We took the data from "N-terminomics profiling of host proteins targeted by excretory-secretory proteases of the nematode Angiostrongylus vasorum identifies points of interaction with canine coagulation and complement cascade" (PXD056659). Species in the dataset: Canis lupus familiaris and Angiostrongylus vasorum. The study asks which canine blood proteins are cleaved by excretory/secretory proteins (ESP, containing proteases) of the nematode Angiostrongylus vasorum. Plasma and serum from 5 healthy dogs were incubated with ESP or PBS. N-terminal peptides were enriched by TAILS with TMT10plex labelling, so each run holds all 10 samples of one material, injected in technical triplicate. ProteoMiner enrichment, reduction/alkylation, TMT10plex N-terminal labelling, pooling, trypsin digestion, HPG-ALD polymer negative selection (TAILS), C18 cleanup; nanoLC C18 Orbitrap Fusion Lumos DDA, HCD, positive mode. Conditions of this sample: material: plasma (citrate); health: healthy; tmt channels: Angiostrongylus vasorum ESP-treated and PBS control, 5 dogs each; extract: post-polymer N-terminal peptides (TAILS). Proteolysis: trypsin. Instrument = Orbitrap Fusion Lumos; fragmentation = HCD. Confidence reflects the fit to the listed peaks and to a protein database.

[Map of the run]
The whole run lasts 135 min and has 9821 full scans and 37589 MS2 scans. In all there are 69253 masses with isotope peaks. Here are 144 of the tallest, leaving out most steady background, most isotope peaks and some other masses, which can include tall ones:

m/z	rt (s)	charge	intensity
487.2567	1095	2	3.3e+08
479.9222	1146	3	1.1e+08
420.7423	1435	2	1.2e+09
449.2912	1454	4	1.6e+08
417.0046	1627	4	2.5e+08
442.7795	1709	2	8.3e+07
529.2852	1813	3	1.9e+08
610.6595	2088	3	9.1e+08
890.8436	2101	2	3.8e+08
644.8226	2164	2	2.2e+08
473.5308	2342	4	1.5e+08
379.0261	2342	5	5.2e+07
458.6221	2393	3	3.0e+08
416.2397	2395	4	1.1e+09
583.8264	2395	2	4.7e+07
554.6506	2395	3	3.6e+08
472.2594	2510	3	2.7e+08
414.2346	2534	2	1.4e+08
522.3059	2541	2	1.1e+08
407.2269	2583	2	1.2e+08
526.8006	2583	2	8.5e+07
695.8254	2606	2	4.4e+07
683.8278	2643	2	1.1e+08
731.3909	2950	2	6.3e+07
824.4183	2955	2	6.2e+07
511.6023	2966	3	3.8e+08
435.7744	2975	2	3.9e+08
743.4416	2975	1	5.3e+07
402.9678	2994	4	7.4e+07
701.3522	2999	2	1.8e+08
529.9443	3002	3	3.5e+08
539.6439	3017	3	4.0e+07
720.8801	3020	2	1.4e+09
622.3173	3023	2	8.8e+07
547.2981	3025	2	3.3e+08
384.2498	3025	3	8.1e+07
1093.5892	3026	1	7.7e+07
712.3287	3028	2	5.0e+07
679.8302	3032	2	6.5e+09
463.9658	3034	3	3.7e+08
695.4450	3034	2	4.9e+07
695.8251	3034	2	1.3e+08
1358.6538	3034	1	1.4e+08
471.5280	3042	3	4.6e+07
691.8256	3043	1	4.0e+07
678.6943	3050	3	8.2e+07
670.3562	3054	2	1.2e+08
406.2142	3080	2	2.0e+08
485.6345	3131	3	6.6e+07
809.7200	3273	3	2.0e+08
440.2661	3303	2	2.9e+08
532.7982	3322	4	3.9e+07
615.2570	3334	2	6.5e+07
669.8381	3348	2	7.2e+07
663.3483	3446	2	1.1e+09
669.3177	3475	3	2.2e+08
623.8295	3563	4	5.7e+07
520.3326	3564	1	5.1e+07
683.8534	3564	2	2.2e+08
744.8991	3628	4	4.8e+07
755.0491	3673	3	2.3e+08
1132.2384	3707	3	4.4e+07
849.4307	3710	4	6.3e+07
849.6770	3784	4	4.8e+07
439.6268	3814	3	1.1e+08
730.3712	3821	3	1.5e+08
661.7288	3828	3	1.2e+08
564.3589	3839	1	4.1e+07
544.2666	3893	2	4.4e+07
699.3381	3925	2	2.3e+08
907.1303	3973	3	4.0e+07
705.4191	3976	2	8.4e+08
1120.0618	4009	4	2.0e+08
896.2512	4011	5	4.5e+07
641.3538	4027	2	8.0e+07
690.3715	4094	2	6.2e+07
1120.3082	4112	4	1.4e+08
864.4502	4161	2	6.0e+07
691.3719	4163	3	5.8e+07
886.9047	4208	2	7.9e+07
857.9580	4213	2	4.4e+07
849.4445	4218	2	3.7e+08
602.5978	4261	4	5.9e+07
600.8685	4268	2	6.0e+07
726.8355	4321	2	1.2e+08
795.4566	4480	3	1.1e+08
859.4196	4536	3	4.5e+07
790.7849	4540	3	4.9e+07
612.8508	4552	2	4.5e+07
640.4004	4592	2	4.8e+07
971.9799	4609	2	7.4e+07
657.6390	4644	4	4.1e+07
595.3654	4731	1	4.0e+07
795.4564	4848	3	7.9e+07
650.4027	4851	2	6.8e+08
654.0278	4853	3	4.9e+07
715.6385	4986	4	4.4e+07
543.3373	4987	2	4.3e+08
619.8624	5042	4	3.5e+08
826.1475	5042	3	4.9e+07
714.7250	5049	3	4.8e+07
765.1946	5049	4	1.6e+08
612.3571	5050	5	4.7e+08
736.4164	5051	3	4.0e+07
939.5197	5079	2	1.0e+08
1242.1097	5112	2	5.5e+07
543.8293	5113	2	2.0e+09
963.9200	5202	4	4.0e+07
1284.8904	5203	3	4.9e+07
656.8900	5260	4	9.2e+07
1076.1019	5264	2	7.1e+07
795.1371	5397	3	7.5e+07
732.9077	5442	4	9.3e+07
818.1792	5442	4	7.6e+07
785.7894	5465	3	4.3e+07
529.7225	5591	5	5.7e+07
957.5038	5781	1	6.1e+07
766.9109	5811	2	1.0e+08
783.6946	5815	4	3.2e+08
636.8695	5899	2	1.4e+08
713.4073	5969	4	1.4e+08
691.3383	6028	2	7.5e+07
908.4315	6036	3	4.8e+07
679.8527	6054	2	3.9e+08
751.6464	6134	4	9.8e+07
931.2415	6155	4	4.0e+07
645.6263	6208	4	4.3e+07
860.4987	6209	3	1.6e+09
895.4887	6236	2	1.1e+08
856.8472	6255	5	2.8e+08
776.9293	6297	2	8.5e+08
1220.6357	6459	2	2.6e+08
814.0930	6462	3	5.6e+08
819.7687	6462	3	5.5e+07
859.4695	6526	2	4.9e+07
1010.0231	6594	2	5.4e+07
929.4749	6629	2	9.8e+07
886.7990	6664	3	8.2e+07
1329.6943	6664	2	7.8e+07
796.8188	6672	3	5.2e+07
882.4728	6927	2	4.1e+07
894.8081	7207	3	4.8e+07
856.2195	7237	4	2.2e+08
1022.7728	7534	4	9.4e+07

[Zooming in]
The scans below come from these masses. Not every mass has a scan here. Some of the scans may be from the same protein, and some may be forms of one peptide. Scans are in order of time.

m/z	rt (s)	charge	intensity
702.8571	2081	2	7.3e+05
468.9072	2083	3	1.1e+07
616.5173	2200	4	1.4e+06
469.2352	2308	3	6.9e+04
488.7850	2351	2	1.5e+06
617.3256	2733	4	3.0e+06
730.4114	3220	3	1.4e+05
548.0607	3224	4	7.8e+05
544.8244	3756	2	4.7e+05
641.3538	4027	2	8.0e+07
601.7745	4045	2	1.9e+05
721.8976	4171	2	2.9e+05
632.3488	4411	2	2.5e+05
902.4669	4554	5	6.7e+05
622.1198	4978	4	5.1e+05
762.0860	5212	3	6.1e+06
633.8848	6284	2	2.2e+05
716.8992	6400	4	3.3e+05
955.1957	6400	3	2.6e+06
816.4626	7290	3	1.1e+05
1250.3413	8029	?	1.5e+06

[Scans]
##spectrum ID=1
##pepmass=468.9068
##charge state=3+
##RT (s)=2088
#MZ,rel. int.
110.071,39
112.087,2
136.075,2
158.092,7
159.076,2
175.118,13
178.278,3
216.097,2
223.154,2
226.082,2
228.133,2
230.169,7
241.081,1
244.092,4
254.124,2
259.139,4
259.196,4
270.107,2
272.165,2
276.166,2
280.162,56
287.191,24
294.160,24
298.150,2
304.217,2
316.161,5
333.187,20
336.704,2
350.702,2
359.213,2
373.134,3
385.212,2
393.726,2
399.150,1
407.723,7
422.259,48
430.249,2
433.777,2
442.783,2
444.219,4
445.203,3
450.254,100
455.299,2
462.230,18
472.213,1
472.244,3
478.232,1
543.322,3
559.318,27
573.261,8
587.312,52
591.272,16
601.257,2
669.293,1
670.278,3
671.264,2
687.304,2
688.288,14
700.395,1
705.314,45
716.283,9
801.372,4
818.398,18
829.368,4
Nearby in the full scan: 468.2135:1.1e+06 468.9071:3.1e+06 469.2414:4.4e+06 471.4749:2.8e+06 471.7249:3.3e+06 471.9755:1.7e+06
Assignments:
| m/z | ion |
|---|---|
| 110.07 | imm H |
| 112.09 | imm R-NH3 |
| 136.08 | imm Y |
| 158.09 | y1-NH3 |
| 159.08 | internal GT |
| 175.12 | y1 |
| 216.10 | internal NE-CO |
| 226.08 | internal NE-H2O |
| 228.13 | internal LN |
| 230.17 | cleaved tag |
| 244.09 | internal NE |
| 259.14 | y2-NH3 |
| 259.20 | a1 |
| 276.17 | y2 |
| 287.19 | b1 |
| 294.16 | b3++ |
| 316.16 | y3-NH3 |
| 333.19 | y3 |
| 350.70 | b4++ |
| 373.13 | internal NEE |
| 407.72 | b5++ |
| 422.26 | a2 |
| 444.22 | y4-H2O |
| 445.20 | y4-NH3 |
| 450.25 | b2 |
| 462.23 | y4 |
| 472.24 | b6++ |
| 478.23 | y8++ |
| 559.32 | a3 |
| 573.26 | y5-H2O |
| 587.31 | b3 |
| 591.27 | y5 |
| 687.30 | y6-H2O |
| 688.29 | y6-NH3 |
| 700.40 | b4 |
| 705.31 | y6 |
| 801.37 | y7-NH3 |
| 818.40 | y7 |
Leading candidate: [TMT6plex]-GYHLNEEGTR
Certainty: very high

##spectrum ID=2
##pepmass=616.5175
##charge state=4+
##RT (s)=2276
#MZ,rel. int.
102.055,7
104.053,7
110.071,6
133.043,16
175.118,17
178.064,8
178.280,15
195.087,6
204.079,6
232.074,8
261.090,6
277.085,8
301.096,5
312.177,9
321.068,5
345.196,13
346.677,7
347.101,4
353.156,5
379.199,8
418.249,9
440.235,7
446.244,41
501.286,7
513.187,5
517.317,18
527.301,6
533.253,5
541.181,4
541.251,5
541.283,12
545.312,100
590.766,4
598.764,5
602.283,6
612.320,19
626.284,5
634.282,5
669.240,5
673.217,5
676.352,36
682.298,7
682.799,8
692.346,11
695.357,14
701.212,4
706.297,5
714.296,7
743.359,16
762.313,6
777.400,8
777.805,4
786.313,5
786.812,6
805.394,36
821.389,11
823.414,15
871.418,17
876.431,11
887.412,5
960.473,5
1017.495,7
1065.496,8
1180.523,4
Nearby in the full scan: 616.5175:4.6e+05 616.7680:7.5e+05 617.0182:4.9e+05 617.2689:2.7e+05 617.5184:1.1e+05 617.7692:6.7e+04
Assignments:
| m/z | ion |
|---|---|
| 102.06 | imm E |
| 104.05 | imm M |
| 110.07 | imm H |
| 133.04 | imm C(cam) |
| 175.12 | y1 |
| 195.09 | internal GH |
| 204.08 | internal AC[Carbamidomethyl]-CO |
| 232.07 | internal AC[Carbamidomethyl] |
| 277.09 | internal M[Oxidation]E |
| 312.18 | y2 |
| 321.07 | internal C[Carbamidomethyl]C[Carbamidomethyl] |
| 345.20 | b1 |
| 347.10 | internal C[Carbamidomethyl]AD |
| 418.25 | a2 |
| 440.24 | y3 |
| 446.24 | b2 |
| 517.32 | a3 |
| 527.30 | b3-H2O |
| 533.25 | y9++ |
| 541.28 | y4 |
| 545.31 | b3 |
| 590.77 | y10++ |
| 612.32 | y5 |
| 626.28 | y11++ |
| 692.35 | b4 |
| 706.30 | y12++ |
| 743.36 | y6 |
| 777.81 | y13-NH3++ |
| 786.31 | y13++ |
| 786.81 | y13++ M+1 |
| 821.39 | b5 |
| 871.42 | y7 |
| 1065.50 | y9 |
| 1180.52 | y10 |
Leading candidate: [TMT6plex]-DTVM[Oxidation]EAC[Carbamidomethyl]C[Carbamidomethyl]ADGHQMATQHR
Certainty: very high

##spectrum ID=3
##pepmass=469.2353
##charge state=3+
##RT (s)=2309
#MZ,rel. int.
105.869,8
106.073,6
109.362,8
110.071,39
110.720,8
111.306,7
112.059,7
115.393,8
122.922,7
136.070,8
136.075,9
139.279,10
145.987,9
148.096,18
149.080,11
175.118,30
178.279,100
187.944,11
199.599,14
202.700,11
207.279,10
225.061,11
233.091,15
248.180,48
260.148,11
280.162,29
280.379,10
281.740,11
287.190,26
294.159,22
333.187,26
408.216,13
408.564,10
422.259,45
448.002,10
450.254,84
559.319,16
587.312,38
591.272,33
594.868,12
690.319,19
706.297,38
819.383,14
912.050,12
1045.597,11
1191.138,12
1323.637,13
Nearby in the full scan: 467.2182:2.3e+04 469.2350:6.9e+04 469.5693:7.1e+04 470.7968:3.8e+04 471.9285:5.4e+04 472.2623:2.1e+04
Relative to scan 1, this peptide measures about 0.99 Da heavier. Recurring here: that scan's b1, b2, b3, b3++, y1, y3 and y5. Shifted by that mass, divided by the ion's charge: that scan's b5++ to 408.22, y6 to 706.30, y7 to 819.38.
Assignments:
| m/z | ion |
|---|---|
| 110.07 | imm H |
| 136.08 | imm Y |
| 175.12 | y1 |
| 287.19 | b1 |
| 294.16 | b3++ |
| 333.19 | y3 |
| 408.22 | b5++ |
| 422.26 | a2 |
| 450.25 | b2 |
| 559.32 | a3 |
| 587.31 | b3 |
| 591.27 | y5 |
| 706.30 | y6 |
| 819.38 | y7 |
Leading candidate: [TMT6plex]-GYHLN[Deamidated]EEGTR
Certainty: very high

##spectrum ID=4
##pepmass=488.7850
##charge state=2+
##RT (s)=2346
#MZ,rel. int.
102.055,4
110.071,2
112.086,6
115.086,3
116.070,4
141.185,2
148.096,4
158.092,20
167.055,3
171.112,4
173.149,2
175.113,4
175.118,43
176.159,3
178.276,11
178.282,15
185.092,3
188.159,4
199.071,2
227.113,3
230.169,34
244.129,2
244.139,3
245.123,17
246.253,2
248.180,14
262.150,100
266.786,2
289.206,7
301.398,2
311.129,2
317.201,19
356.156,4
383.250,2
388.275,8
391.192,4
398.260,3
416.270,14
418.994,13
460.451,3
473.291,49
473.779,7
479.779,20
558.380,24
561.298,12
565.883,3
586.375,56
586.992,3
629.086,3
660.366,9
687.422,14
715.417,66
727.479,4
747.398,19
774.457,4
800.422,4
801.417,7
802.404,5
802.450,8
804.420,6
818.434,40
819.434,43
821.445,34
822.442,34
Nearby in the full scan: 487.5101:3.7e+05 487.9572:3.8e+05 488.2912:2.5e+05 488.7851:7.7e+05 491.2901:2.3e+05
Assignments:
| m/z | ion |
|---|---|
| 102.06 | imm E |
| 112.09 | imm R-NH3 |
| 158.09 | y1-NH3 |
| 171.11 | internal GL |
| 175.12 | y1 |
| 230.17 | cleaved tag |
| 244.13 | y4-NH3++ |
| 244.14 | y2-H2O |
| 245.12 | y2-NH3 |
| 262.15 | y2 |
| 289.21 | a1 |
| 317.20 | b1 |
| 388.28 | a2 |
| 391.19 | y3 |
| 398.26 | b2-H2O |
| 416.27 | b2 |
| 473.29 | b3 |
| 479.78 | precursor-H2O++ |
| 558.38 | a4 |
| 561.30 | y5 |
| 586.38 | b4 |
| 660.37 | y6 |
| 687.42 | a5 |
| 715.42 | b5 |
| 774.46 | a6 |
| 802.45 | b6 |
Leading candidate: [TMT6plex]-SVGLESR
Certainty: very high

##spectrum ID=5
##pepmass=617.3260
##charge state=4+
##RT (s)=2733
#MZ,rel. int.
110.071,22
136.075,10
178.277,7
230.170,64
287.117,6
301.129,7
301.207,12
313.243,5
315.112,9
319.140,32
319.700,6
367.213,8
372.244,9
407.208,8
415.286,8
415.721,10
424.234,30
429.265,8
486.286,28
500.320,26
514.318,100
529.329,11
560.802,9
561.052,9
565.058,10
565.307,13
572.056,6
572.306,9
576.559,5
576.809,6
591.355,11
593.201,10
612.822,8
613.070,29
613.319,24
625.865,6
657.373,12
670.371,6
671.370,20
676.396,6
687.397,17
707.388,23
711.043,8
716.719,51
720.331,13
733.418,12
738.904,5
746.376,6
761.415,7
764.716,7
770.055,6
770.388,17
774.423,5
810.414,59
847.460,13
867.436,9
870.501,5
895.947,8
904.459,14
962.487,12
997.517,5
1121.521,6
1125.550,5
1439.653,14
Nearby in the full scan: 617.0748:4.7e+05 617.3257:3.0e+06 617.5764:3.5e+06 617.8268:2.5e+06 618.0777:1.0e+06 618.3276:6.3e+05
Assignments: none made
Leading candidate: unknown

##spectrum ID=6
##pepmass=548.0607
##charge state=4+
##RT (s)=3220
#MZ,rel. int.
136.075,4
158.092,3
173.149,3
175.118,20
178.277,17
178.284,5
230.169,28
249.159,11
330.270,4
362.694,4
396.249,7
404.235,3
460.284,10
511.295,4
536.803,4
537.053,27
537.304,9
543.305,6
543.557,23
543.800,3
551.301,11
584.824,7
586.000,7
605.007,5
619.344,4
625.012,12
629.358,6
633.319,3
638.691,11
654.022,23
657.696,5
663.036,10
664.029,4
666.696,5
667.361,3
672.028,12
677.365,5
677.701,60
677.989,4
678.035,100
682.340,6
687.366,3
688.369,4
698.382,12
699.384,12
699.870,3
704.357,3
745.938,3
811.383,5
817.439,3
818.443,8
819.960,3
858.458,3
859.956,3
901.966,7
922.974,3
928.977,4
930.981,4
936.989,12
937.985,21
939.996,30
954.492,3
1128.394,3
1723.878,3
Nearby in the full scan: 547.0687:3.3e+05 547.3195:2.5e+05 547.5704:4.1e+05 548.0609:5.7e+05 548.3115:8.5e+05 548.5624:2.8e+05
Assignments:
| m/z | ion |
|---|---|
| 158.09 | y1-NH3 |
| 175.12 | y1 |
| 230.17 | cleaved tag |
| 396.25 | y5++ |
| 404.24 | b2 |
| 460.28 | y8+++ |
| 511.30 | y7++ |
| 543.56 | precursor-H2O++++ |
| 543.80 | precursor-NH3++++ |
| 551.30 | b3 |
| 584.82 | b6++ |
| 586.00 | b9+++ |
| 605.01 | b10+++ |
| 625.01 | y12+++ |
| 638.69 | b11+++ |
| 682.34 | b4 |
| 699.87 | b8++ |
| 745.94 | y9-NH3++ |
| 811.38 | b5 |
| 819.96 | y10++ |
Leading candidate: [TMT6plex]-SSFMEK[TMT6plex]TEK[TMT6plex]GTTR
Certainty: very high

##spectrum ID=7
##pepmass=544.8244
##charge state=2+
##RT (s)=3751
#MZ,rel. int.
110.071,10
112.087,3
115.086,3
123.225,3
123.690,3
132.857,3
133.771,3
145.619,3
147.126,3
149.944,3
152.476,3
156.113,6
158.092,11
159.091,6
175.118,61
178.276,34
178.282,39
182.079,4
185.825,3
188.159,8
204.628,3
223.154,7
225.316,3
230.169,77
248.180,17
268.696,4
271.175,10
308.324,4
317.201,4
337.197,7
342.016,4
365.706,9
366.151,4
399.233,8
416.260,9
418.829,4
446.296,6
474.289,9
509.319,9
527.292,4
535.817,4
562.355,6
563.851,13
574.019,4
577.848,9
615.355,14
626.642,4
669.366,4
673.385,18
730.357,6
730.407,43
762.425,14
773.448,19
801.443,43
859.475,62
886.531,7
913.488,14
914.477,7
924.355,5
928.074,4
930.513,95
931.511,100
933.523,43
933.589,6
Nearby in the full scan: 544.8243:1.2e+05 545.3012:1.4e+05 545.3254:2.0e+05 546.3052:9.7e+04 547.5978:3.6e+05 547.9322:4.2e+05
Assignments:
| m/z | ion |
|---|---|
| 112.09 | imm R-NH3 |
| 158.09 | y1-NH3 |
| 175.12 | y1 |
| 230.17 | cleaved tag |
| 271.18 | y2-NH3 |
| 399.23 | y4-NH3 |
| 416.26 | y4 |
| 446.30 | a2 |
| 474.29 | b2 |
| 527.29 | y5-NH3 |
| 535.82 | precursor-H2O++ |
| 615.36 | y6 |
| 673.39 | b4 |
| 730.41 | b5 |
| 762.43 | y7 |
| 773.45 | a6 |
| 801.44 | b6 |
Leading candidate: [TMT6plex]-PFAQGALR
Certainty: very high

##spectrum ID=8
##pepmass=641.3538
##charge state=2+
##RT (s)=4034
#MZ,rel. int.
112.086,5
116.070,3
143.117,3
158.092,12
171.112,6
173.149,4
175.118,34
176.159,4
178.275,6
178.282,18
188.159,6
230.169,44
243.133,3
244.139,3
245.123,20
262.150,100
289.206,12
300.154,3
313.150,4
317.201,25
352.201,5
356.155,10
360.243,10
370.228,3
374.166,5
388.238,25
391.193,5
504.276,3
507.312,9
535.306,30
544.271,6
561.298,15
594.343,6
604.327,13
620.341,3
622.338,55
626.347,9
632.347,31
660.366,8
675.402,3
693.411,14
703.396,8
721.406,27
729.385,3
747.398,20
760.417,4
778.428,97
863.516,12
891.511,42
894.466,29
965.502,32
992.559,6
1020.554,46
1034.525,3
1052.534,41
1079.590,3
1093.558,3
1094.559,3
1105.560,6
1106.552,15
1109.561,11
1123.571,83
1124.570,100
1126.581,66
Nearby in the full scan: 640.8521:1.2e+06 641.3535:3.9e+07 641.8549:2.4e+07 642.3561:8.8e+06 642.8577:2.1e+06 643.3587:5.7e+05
Relative to scan 4, the neutral mass is about 305.14 Da heavier. Recurring here: that scan's b1, y1, y2, y3, y5 and y6. Moved by the same mass: scan 4's b2 to 721.41 (b5 here), b3 to 778.43 (b6 here), b4 to 891.51 (b7 here), b5 to 1020.55 (b8 here).
Assignments:
| m/z | ion |
|---|---|
| 112.09 | imm R-NH3 |
| 143.12 | internal GL-CO |
| 158.09 | y1-NH3 |
| 171.11 | internal GL |
| 175.12 | y1 |
| 230.17 | cleaved tag |
| 243.13 | internal LE |
| 244.14 | y2-H2O |
| 245.12 | y2-NH3 |
| 262.15 | y2 |
| 289.21 | a1 |
| 300.15 | internal GLE |
| 317.20 | b1 |
| 360.24 | a2 |
| 370.23 | b2-H2O |
| 374.17 | y3-NH3 |
| 388.24 | b2 |
| 391.19 | y3 |
| 504.28 | y4 |
| 507.31 | a3 |
| 535.31 | b3 |
| 544.27 | y5-NH3 |
| 561.30 | y5 |
| 594.34 | a4 |
| 604.33 | b4-H2O |
| 622.34 | b4 |
| 632.35 | precursor-H2O++ |
| 660.37 | y6 |
| 693.41 | a5 |
| 703.40 | b5-H2O |
| 721.41 | b5 |
| 729.39 | y7-H2O |
| 747.40 | y7 |
| 760.42 | b6-H2O |
| 778.43 | b6 |
| 863.52 | a7 |
| 891.51 | b7 |
| 894.47 | y8 |
| 965.50 | y9 |
| 992.56 | a8 |
| 1020.55 | b8 |
Leading candidate: [TMT6plex]-SAFSVGLESR
Certainty: very high

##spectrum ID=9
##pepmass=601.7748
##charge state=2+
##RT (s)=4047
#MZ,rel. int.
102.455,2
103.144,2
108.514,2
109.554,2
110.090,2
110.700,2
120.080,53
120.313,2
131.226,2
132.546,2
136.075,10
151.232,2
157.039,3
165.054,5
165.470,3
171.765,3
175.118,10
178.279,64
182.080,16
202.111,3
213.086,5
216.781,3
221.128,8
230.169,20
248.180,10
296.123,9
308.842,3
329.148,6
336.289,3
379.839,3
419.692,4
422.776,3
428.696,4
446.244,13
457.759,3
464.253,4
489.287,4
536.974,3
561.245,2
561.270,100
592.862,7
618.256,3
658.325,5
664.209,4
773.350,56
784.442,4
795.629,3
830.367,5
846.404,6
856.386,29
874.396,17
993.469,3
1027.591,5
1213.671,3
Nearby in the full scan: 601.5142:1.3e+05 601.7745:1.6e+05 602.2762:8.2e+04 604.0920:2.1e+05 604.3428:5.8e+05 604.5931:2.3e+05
Assignments:
| m/z | ion |
|---|---|
| 120.08 | imm F |
| 136.08 | imm Y |
| 182.08 | y1 |
| 213.09 | internal DP |
| 230.17 | cleaved tag |
| 329.15 | y2 |
| 446.24 | b2 |
| 561.27 | b3 |
| 658.33 | b4 |
| 773.35 | b5 |
| 846.40 | a6 |
| 856.39 | b6-H2O |
| 874.40 | b6 |
Leading candidate: [TMT6plex]-TDDPDTFY
Certainty: very high

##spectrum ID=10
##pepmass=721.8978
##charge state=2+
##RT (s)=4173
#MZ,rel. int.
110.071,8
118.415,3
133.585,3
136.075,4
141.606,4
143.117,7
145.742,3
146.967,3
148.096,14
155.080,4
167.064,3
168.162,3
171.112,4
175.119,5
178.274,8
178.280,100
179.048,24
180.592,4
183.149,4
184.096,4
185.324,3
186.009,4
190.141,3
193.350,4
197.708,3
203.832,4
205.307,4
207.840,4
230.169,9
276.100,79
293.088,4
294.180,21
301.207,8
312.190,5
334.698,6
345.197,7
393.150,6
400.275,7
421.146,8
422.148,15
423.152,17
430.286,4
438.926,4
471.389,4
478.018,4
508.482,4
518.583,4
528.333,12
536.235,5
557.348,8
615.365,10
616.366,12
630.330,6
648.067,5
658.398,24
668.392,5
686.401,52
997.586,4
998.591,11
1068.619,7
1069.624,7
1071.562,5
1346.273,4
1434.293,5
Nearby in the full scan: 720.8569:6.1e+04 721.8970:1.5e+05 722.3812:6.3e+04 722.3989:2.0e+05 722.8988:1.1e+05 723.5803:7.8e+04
Assignments:
| m/z | ion |
|---|---|
| 179.05 | y1 |
| 230.17 | cleaved tag |
| 276.10 | y2 |
| 294.18 | internal PIT-H2O |
| 301.21 | b1 |
| 312.19 | internal PIT |
| 400.28 | b2 |
| 528.33 | b3 |
| 615.37 | b4 |
| 668.39 | b5-H2O |
| 686.40 | b5 |
| 997.59 | b8 |
| 1068.62 | b9 |
| 1069.62 | b9 M+1 |
Leading candidate: [TMT6plex]-AVQSAPITAVPC[Carbamidomethyl]
Certainty: very high

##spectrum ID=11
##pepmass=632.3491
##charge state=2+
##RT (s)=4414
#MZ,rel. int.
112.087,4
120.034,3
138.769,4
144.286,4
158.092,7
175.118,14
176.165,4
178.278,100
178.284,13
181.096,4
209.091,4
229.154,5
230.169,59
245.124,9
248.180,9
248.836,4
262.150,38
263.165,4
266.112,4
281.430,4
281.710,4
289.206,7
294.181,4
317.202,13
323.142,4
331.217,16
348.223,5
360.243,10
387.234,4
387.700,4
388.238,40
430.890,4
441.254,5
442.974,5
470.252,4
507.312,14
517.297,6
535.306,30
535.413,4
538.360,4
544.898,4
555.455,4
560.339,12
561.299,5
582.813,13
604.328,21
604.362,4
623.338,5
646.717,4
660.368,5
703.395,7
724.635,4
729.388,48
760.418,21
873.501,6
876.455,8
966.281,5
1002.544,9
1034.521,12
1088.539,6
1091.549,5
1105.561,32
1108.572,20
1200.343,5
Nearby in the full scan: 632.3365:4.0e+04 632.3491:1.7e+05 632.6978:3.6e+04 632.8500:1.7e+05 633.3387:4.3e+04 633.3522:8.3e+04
Against scan 8, the neutral mass is about 18.01 Da lighter. Shared peaks include that scan's b1, b2, b3, y1, y2, y5 and y6. Shifted by that mass: scan 8's b4 to 604.33, b5 to 703.40, b6 to 760.42, b7 to 873.50, b8 to 1002.54.
Assignments:
| m/z | ion |
|---|---|
| 112.09 | imm R-NH3 |
| 158.09 | y1-NH3 |
| 175.12 | y1 |
| 230.17 | cleaved tag |
| 245.12 | y2-NH3 |
| 262.15 | y2 |
| 289.21 | a1 |
| 317.20 | b1 |
| 360.24 | a2 |
| 388.24 | b2 |
| 507.31 | a3 |
| 517.30 | b3-H2O |
| 535.31 | b3 |
| 561.30 | y5 |
| 604.33 | b4 |
| 623.34 | precursor-H2O++ |
| 660.37 | y6 |
| 703.40 | b5 |
| 729.39 | y7 |
| 760.42 | b6 |
| 873.50 | b7 |
| 876.46 | y8 |
| 1002.54 | b8 |
Leading candidate: [TMT6plex]-SAFS[Dehydrated]VGLESR
Certainty: high

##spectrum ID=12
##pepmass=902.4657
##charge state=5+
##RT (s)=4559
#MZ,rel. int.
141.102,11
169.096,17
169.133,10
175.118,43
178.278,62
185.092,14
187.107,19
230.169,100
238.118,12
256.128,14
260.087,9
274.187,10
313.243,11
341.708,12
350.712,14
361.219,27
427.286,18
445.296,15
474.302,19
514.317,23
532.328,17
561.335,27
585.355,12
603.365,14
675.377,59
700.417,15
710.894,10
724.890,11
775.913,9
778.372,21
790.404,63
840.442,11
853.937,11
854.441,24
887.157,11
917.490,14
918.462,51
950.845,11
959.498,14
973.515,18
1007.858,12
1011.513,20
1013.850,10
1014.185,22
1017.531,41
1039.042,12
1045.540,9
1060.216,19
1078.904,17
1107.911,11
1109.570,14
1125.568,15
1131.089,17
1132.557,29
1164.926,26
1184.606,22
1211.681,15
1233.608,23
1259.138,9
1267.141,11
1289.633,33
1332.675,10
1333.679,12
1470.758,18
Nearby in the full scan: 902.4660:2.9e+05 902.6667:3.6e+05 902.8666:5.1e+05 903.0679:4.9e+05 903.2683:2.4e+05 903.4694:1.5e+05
Assignments:
| m/z | ion |
|---|---|
| 175.12 | y1 |
| 230.17 | cleaved tag |
| 238.12 | internal SPA-H2O |
| 256.13 | internal SPA |
| 260.09 | b3 |
| 274.19 | y2 |
| 361.22 | y3 |
| 474.30 | y4 |
| 514.32 | internal SSK[TMT6plex]-H2O |
| 532.33 | internal SSK[TMT6plex] |
| 561.34 | y5 |
| 603.37 | internal ASSK[TMT6plex] |
| 675.38 | y6 |
| 700.42 | internal PASSK[TMT6plex] |
| 790.40 | y7 |
| 918.46 | y8 |
| 959.50 | b8 |
| 1017.53 | y9 |
| 1131.09 | y18++ |
| 1132.56 | y10 |
| 1233.61 | y11 |
| 1332.68 | y12 |
| 1333.68 | y12 M+1 |
| 1470.76 | b13 |
Leading candidate: GDSPASSK[TMT6plex]PVSIDYRTEIDK[TMT6plex]PSQMQVTDVQDNSISVR
Certainty: high

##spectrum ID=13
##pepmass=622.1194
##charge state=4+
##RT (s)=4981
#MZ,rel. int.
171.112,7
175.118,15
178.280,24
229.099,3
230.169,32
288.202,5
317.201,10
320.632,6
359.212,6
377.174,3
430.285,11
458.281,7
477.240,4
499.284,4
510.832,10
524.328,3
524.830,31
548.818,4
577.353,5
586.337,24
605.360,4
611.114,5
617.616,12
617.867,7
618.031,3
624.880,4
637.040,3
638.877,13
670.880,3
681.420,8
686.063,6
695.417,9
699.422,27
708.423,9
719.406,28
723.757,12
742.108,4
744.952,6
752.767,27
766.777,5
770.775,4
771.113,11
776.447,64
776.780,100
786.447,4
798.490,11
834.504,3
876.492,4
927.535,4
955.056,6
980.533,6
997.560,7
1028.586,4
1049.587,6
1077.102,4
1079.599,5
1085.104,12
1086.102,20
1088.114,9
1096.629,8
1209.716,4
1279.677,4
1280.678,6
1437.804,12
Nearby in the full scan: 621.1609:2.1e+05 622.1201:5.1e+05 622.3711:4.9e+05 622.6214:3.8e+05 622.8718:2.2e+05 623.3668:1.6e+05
Assignments:
| m/z | ion |
|---|---|
| 175.12 | y1 |
| 230.17 | cleaved tag |
| 317.20 | b1 |
| 430.29 | b2 |
| 477.24 | y5 |
| 499.28 | y7++ |
| 524.83 | b6++ |
| 548.82 | y8++ |
| 577.35 | b3 |
| 605.36 | y9++ |
| 617.62 | precursor-H2O++++ |
| 617.87 | precursor-NH3++++ |
| 618.03 | y13+++ |
| 637.04 | y14+++ |
| 638.88 | b8++ |
| 670.88 | y10++ |
| 686.06 | y15+++ |
| 695.42 | b9++ |
| 708.42 | b14+++ |
| 719.41 | y11++ |
| 723.76 | y16+++ |
| 742.11 | b15+++ |
| 744.95 | b10++ |
| 771.11 | b16+++ |
| 834.50 | y6 |
| 955.06 | y14++ |
| 980.53 | y7-NH3 |
| 997.56 | y7 |
| 1028.59 | y15++ |
| 1079.60 | y8-NH3 |
| 1096.63 | y8 |
| 1209.72 | y9 |
| 1437.80 | y11 |
Leading candidate: [TMT6plex]-SLFGGK[TMT6plex]PMIVYK[TMT6plex]GGTSR
Certainty: very high

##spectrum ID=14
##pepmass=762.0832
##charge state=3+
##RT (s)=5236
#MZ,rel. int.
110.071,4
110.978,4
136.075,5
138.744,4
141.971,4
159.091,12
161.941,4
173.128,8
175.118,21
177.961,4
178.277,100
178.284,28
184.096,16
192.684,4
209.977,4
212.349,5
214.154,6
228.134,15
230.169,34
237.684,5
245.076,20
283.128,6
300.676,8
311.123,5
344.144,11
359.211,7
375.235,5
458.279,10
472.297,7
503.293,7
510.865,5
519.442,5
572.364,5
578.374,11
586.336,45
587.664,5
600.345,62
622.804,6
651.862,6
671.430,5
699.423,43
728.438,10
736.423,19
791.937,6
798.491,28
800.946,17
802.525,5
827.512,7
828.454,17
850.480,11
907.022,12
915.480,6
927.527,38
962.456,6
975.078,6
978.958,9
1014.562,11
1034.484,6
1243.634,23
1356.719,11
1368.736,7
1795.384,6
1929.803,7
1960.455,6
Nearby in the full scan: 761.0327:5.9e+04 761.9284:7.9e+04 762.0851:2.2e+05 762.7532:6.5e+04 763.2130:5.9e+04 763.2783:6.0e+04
Assignments:
| m/z | ion |
|---|---|
| 175.12 | y1 |
| 230.17 | cleaved tag |
| 359.21 | b1 |
| 472.30 | b2 |
| 586.34 | b3 |
| 671.43 | a4 |
| 699.42 | b4 |
| 1356.72 | y10 |
Leading candidate: [TMT6plex]-EINLNNM[Oxidation]K[Succinyl]RTPIPQ[Deamidated]IR with an M+1 precursor
Certainty: very low
Alternatives: [TMT6plex]-EINLNN[Deamidated]M[Oxidation]K[Succinyl]RTPIPQIR with an M+1 precursor (very low); [TMT6plex]-EINLN[Deamidated]NM[Oxidation]K[Succinyl]RTPIPQIR with an M+1 precursor (very low)

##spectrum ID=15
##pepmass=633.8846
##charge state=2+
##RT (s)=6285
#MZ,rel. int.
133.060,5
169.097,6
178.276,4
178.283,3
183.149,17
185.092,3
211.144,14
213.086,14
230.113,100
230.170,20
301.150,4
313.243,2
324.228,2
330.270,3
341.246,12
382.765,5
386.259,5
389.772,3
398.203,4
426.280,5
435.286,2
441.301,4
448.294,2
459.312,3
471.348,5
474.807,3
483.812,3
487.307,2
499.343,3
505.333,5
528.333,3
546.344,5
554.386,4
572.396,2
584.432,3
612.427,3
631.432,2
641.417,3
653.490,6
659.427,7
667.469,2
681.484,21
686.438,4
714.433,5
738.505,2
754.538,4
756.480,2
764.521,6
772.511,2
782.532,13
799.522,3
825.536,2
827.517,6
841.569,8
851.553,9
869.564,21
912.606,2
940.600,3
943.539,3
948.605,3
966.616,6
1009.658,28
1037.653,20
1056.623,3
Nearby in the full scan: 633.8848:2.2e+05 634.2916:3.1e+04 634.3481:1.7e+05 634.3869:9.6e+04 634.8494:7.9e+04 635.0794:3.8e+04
Assignments:
| m/z | ion |
|---|---|
| 230.17 | cleaved tag |
| 686.44 | a6 |
| 714.43 | b6 |
Leading candidate: [TMT6plex]-SVLGGAAVPAVP
Certainty: low

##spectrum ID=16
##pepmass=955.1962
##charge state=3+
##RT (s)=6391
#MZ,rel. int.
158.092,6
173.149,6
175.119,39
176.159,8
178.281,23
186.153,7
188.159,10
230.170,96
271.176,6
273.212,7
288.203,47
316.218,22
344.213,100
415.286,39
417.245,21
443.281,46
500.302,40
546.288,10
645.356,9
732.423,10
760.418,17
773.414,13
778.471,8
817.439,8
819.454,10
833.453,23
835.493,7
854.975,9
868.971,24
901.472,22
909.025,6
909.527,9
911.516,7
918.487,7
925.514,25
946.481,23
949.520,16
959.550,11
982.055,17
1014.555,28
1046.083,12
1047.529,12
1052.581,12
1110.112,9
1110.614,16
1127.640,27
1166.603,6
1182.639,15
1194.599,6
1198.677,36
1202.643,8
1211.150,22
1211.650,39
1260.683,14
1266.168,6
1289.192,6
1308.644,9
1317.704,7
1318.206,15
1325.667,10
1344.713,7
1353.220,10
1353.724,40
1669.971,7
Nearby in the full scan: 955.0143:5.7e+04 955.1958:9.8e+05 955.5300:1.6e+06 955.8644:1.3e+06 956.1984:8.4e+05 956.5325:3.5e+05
Assignments:
| m/z | ion |
|---|---|
| 158.09 | y1-NH3 |
| 175.12 | y1 |
| 230.17 | cleaved tag |
| 271.18 | y2-NH3 |
| 288.20 | y2 |
| 316.22 | a1 |
| 344.21 | b1 |
| 415.29 | a2 |
| 417.25 | y3 |
| 443.28 | b2 |
| 500.30 | b3 |
| 546.29 | y4 |
| 645.36 | y5 |
| 732.42 | a5 |
| 760.42 | b5 |
| 773.41 | y6 |
| 778.47 | y11++ |
| 817.44 | b6 |
| 833.45 | b11++ |
| 835.49 | y12++ |
| 868.97 | b12++ |
| 901.47 | y7 |
| 909.03 | y13++ |
| 909.53 | y13++ M+1 |
| 918.49 | a7 |
| 925.51 | b13++ |
| 946.48 | b7 |
| 949.52 | precursor-NH3+++ |
| 959.55 | y14++ |
| 982.06 | b14++ |
| 1014.56 | y8 |
| 1046.08 | b15++ |
| 1047.53 | b8 |
| 1052.58 | y16++ |
| 1110.11 | b16++ |
| 1110.61 | y9-NH3 |
| 1127.64 | y9 |
| 1166.60 | a9 |
| 1182.64 | y18++ |
| 1194.60 | b9 |
| 1198.68 | y10 |
| 1202.64 | y19-NH3++ |
| 1211.15 | y19++ |
| 1211.65 | y19++ M+1 |
| 1260.68 | y20++ |
| 1308.64 | b10 |
| 1669.97 | y12 |
Leading candidate: [TMT6plex]-NVGPYGETFNK[TMT6plex]ALLQQVEELR
Certainty: very high

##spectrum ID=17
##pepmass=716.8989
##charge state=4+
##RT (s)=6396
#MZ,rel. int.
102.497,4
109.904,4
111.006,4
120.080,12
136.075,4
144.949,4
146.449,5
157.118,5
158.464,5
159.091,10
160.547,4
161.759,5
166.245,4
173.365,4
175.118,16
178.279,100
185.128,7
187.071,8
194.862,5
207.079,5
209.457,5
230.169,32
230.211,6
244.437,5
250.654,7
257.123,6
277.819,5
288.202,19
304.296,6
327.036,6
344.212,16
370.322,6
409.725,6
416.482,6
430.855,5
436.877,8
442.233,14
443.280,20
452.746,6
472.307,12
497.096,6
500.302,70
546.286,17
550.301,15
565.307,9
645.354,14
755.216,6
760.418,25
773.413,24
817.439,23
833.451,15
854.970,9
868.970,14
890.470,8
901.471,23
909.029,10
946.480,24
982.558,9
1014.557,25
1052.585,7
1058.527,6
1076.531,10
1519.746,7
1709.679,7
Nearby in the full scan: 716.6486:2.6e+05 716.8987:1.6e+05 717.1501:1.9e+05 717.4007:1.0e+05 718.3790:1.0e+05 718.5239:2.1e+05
Assignments:
| m/z | ion |
|---|---|
| 120.08 | imm F |
| 136.08 | imm Y |
| 175.12 | y1 |
| 185.13 | internal AL |
| 187.07 | internal GE |
| 230.17 | cleaved tag |
| 257.12 | internal QQ |
| 288.20 | y2 |
| 344.21 | b1 |
| 442.23 | y7-H2O++ |
| 443.28 | b2 |
| 472.31 | a3 |
| 500.30 | b3 |
| 546.29 | y4 |
| 645.35 | y5 |
| 760.42 | b5 |
| 773.41 | y6 |
| 817.44 | b6 |
| 833.45 | b11++ |
| 868.97 | b12++ |
| 901.47 | y7 |
| 909.03 | y13++ |
| 946.48 | b7 |
| 1014.56 | y8 |
| 1052.59 | y16++ |
Leading candidate: [TMT6plex]-NVGPYGETFNK[TMT6plex]ALLQQVEELR with an M+1 precursor
Certainty: very high

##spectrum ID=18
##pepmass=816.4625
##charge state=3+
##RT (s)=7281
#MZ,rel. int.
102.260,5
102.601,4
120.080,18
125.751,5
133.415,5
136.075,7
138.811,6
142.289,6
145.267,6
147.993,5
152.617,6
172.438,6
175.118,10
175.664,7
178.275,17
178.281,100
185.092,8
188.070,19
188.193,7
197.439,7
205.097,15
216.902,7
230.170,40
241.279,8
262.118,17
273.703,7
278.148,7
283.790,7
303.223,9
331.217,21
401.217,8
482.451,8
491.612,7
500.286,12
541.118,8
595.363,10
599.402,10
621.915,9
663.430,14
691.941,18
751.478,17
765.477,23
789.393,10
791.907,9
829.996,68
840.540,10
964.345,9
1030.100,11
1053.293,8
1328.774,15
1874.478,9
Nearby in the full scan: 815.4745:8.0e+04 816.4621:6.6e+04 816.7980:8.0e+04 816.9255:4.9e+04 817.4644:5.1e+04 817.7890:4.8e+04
Assignments:
| m/z | ion |
|---|---|
| 120.08 | imm F |
| 205.10 | y1 |
| 230.17 | cleaved tag |
| 262.12 | y2 |
| 303.22 | a1 |
| 331.22 | b1 |
| 599.40 | b7++ |
| 663.43 | b8++ |
| 691.94 | b9++ |
| 765.48 | b10++ |
| 789.39 | y7 |
| 830.00 | b11++ |
| 840.54 | b6 |
Leading candidate: [TMT6plex]-TPITVVK[TMT6plex]QGFEPPSFVGW
Certainty: very high

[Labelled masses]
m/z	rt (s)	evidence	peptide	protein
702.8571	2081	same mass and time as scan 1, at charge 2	[TMT6plex]-GYHLNEEGTR	FBLN1
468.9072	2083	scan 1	[TMT6plex]-GYHLNEEGTR	FBLN1
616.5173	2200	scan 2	[TMT6plex]-DTVM[Oxidation]EAC[Carbamidomethyl]C[Carbamidomethyl]ADGHQMATQHR	FBLN1
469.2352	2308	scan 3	[TMT6plex]-GYHLN[Deamidated]EEGTR	FBLN1
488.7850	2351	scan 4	[TMT6plex]-SVGLESR	ADIPOQ
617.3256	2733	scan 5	unknown	-
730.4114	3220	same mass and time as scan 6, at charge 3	[TMT6plex]-SSFMEK[TMT6plex]TEK[TMT6plex]GTTR	a variant or close relative of Thiol proteinase inhibitor (A0A8C0SVC3)
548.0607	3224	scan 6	[TMT6plex]-SSFMEK[TMT6plex]TEK[TMT6plex]GTTR	a variant or close relative of Thiol proteinase inhibitor (A0A8C0SVC3)
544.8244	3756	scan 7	[TMT6plex]-PFAQGALR	GSN
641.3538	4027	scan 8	[TMT6plex]-SAFSVGLESR	ADIPOQ
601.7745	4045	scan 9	[TMT6plex]-TDDPDTFY	Thiol proteinase inhibitor (A0A8C0SVC3)
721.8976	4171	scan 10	[TMT6plex]-AVQSAPITAVPC[Carbamidomethyl]	MACPF domain-containing protein (A0A8C0RAW4)
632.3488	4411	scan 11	[TMT6plex]-SAFS[Dehydrated]VGLESR	ADIPOQ
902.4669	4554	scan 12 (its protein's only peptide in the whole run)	GDSPASSK[TMT6plex]PVSIDYRTEIDK[TMT6plex]PSQMQVTDVQDNSISVR	FN1 (rests on one peptide)
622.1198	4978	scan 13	[TMT6plex]-SLFGGK[TMT6plex]PMIVYK[TMT6plex]GGTSR	GSN
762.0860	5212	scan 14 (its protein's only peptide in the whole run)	[TMT6plex]-EINLNNM[Oxidation]K[Succinyl]RTPIPQ[Deamidated]IR with an M+1 precursor (only a guess)	Tropomodulin (A0A0K0DLP2), if the peptide is right (rests on one peptide)
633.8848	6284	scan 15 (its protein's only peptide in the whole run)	[TMT6plex]-SVLGGAAVPAVP (uncertain)	BRWD1, if the peptide is right (rests on one peptide)
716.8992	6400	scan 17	[TMT6plex]-NVGPYGETFNK[TMT6plex]ALLQQVEELR with an M+1 precursor	APOA4
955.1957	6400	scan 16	[TMT6plex]-NVGPYGETFNK[TMT6plex]ALLQQVEELR	APOA4
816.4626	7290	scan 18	[TMT6plex]-TPITVVK[TMT6plex]QGFEPPSFVGW	GSN
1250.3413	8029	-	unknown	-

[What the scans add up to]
- Scans 1, 2 and 3: 2 peptides of Fibulin-1 (FBLN1, A0A8P0P8W2, Canis lupus). These scans cover residues 86-104 and 403-412 of its 762 residues.
- Scans 4, 8 and 11: 2 peptides of Adiponectin D (ADIPOQ, A0A0B4J198, Canis lupus). These scans cover residues 122-131 of its 253 residues.
- Scans 6 and 9: 2 peptides of Thiol proteinase inhibitor (A0A8C0SVC3, Canis lupus) or of its close relatives.
- Scans 7, 13 and 18: 3 peptides of Gelsolin (GSN, A0A8I3P0N3, Canis lupus). These scans cover residues 409-416, 626-642 and 831-848 of its 871 residues.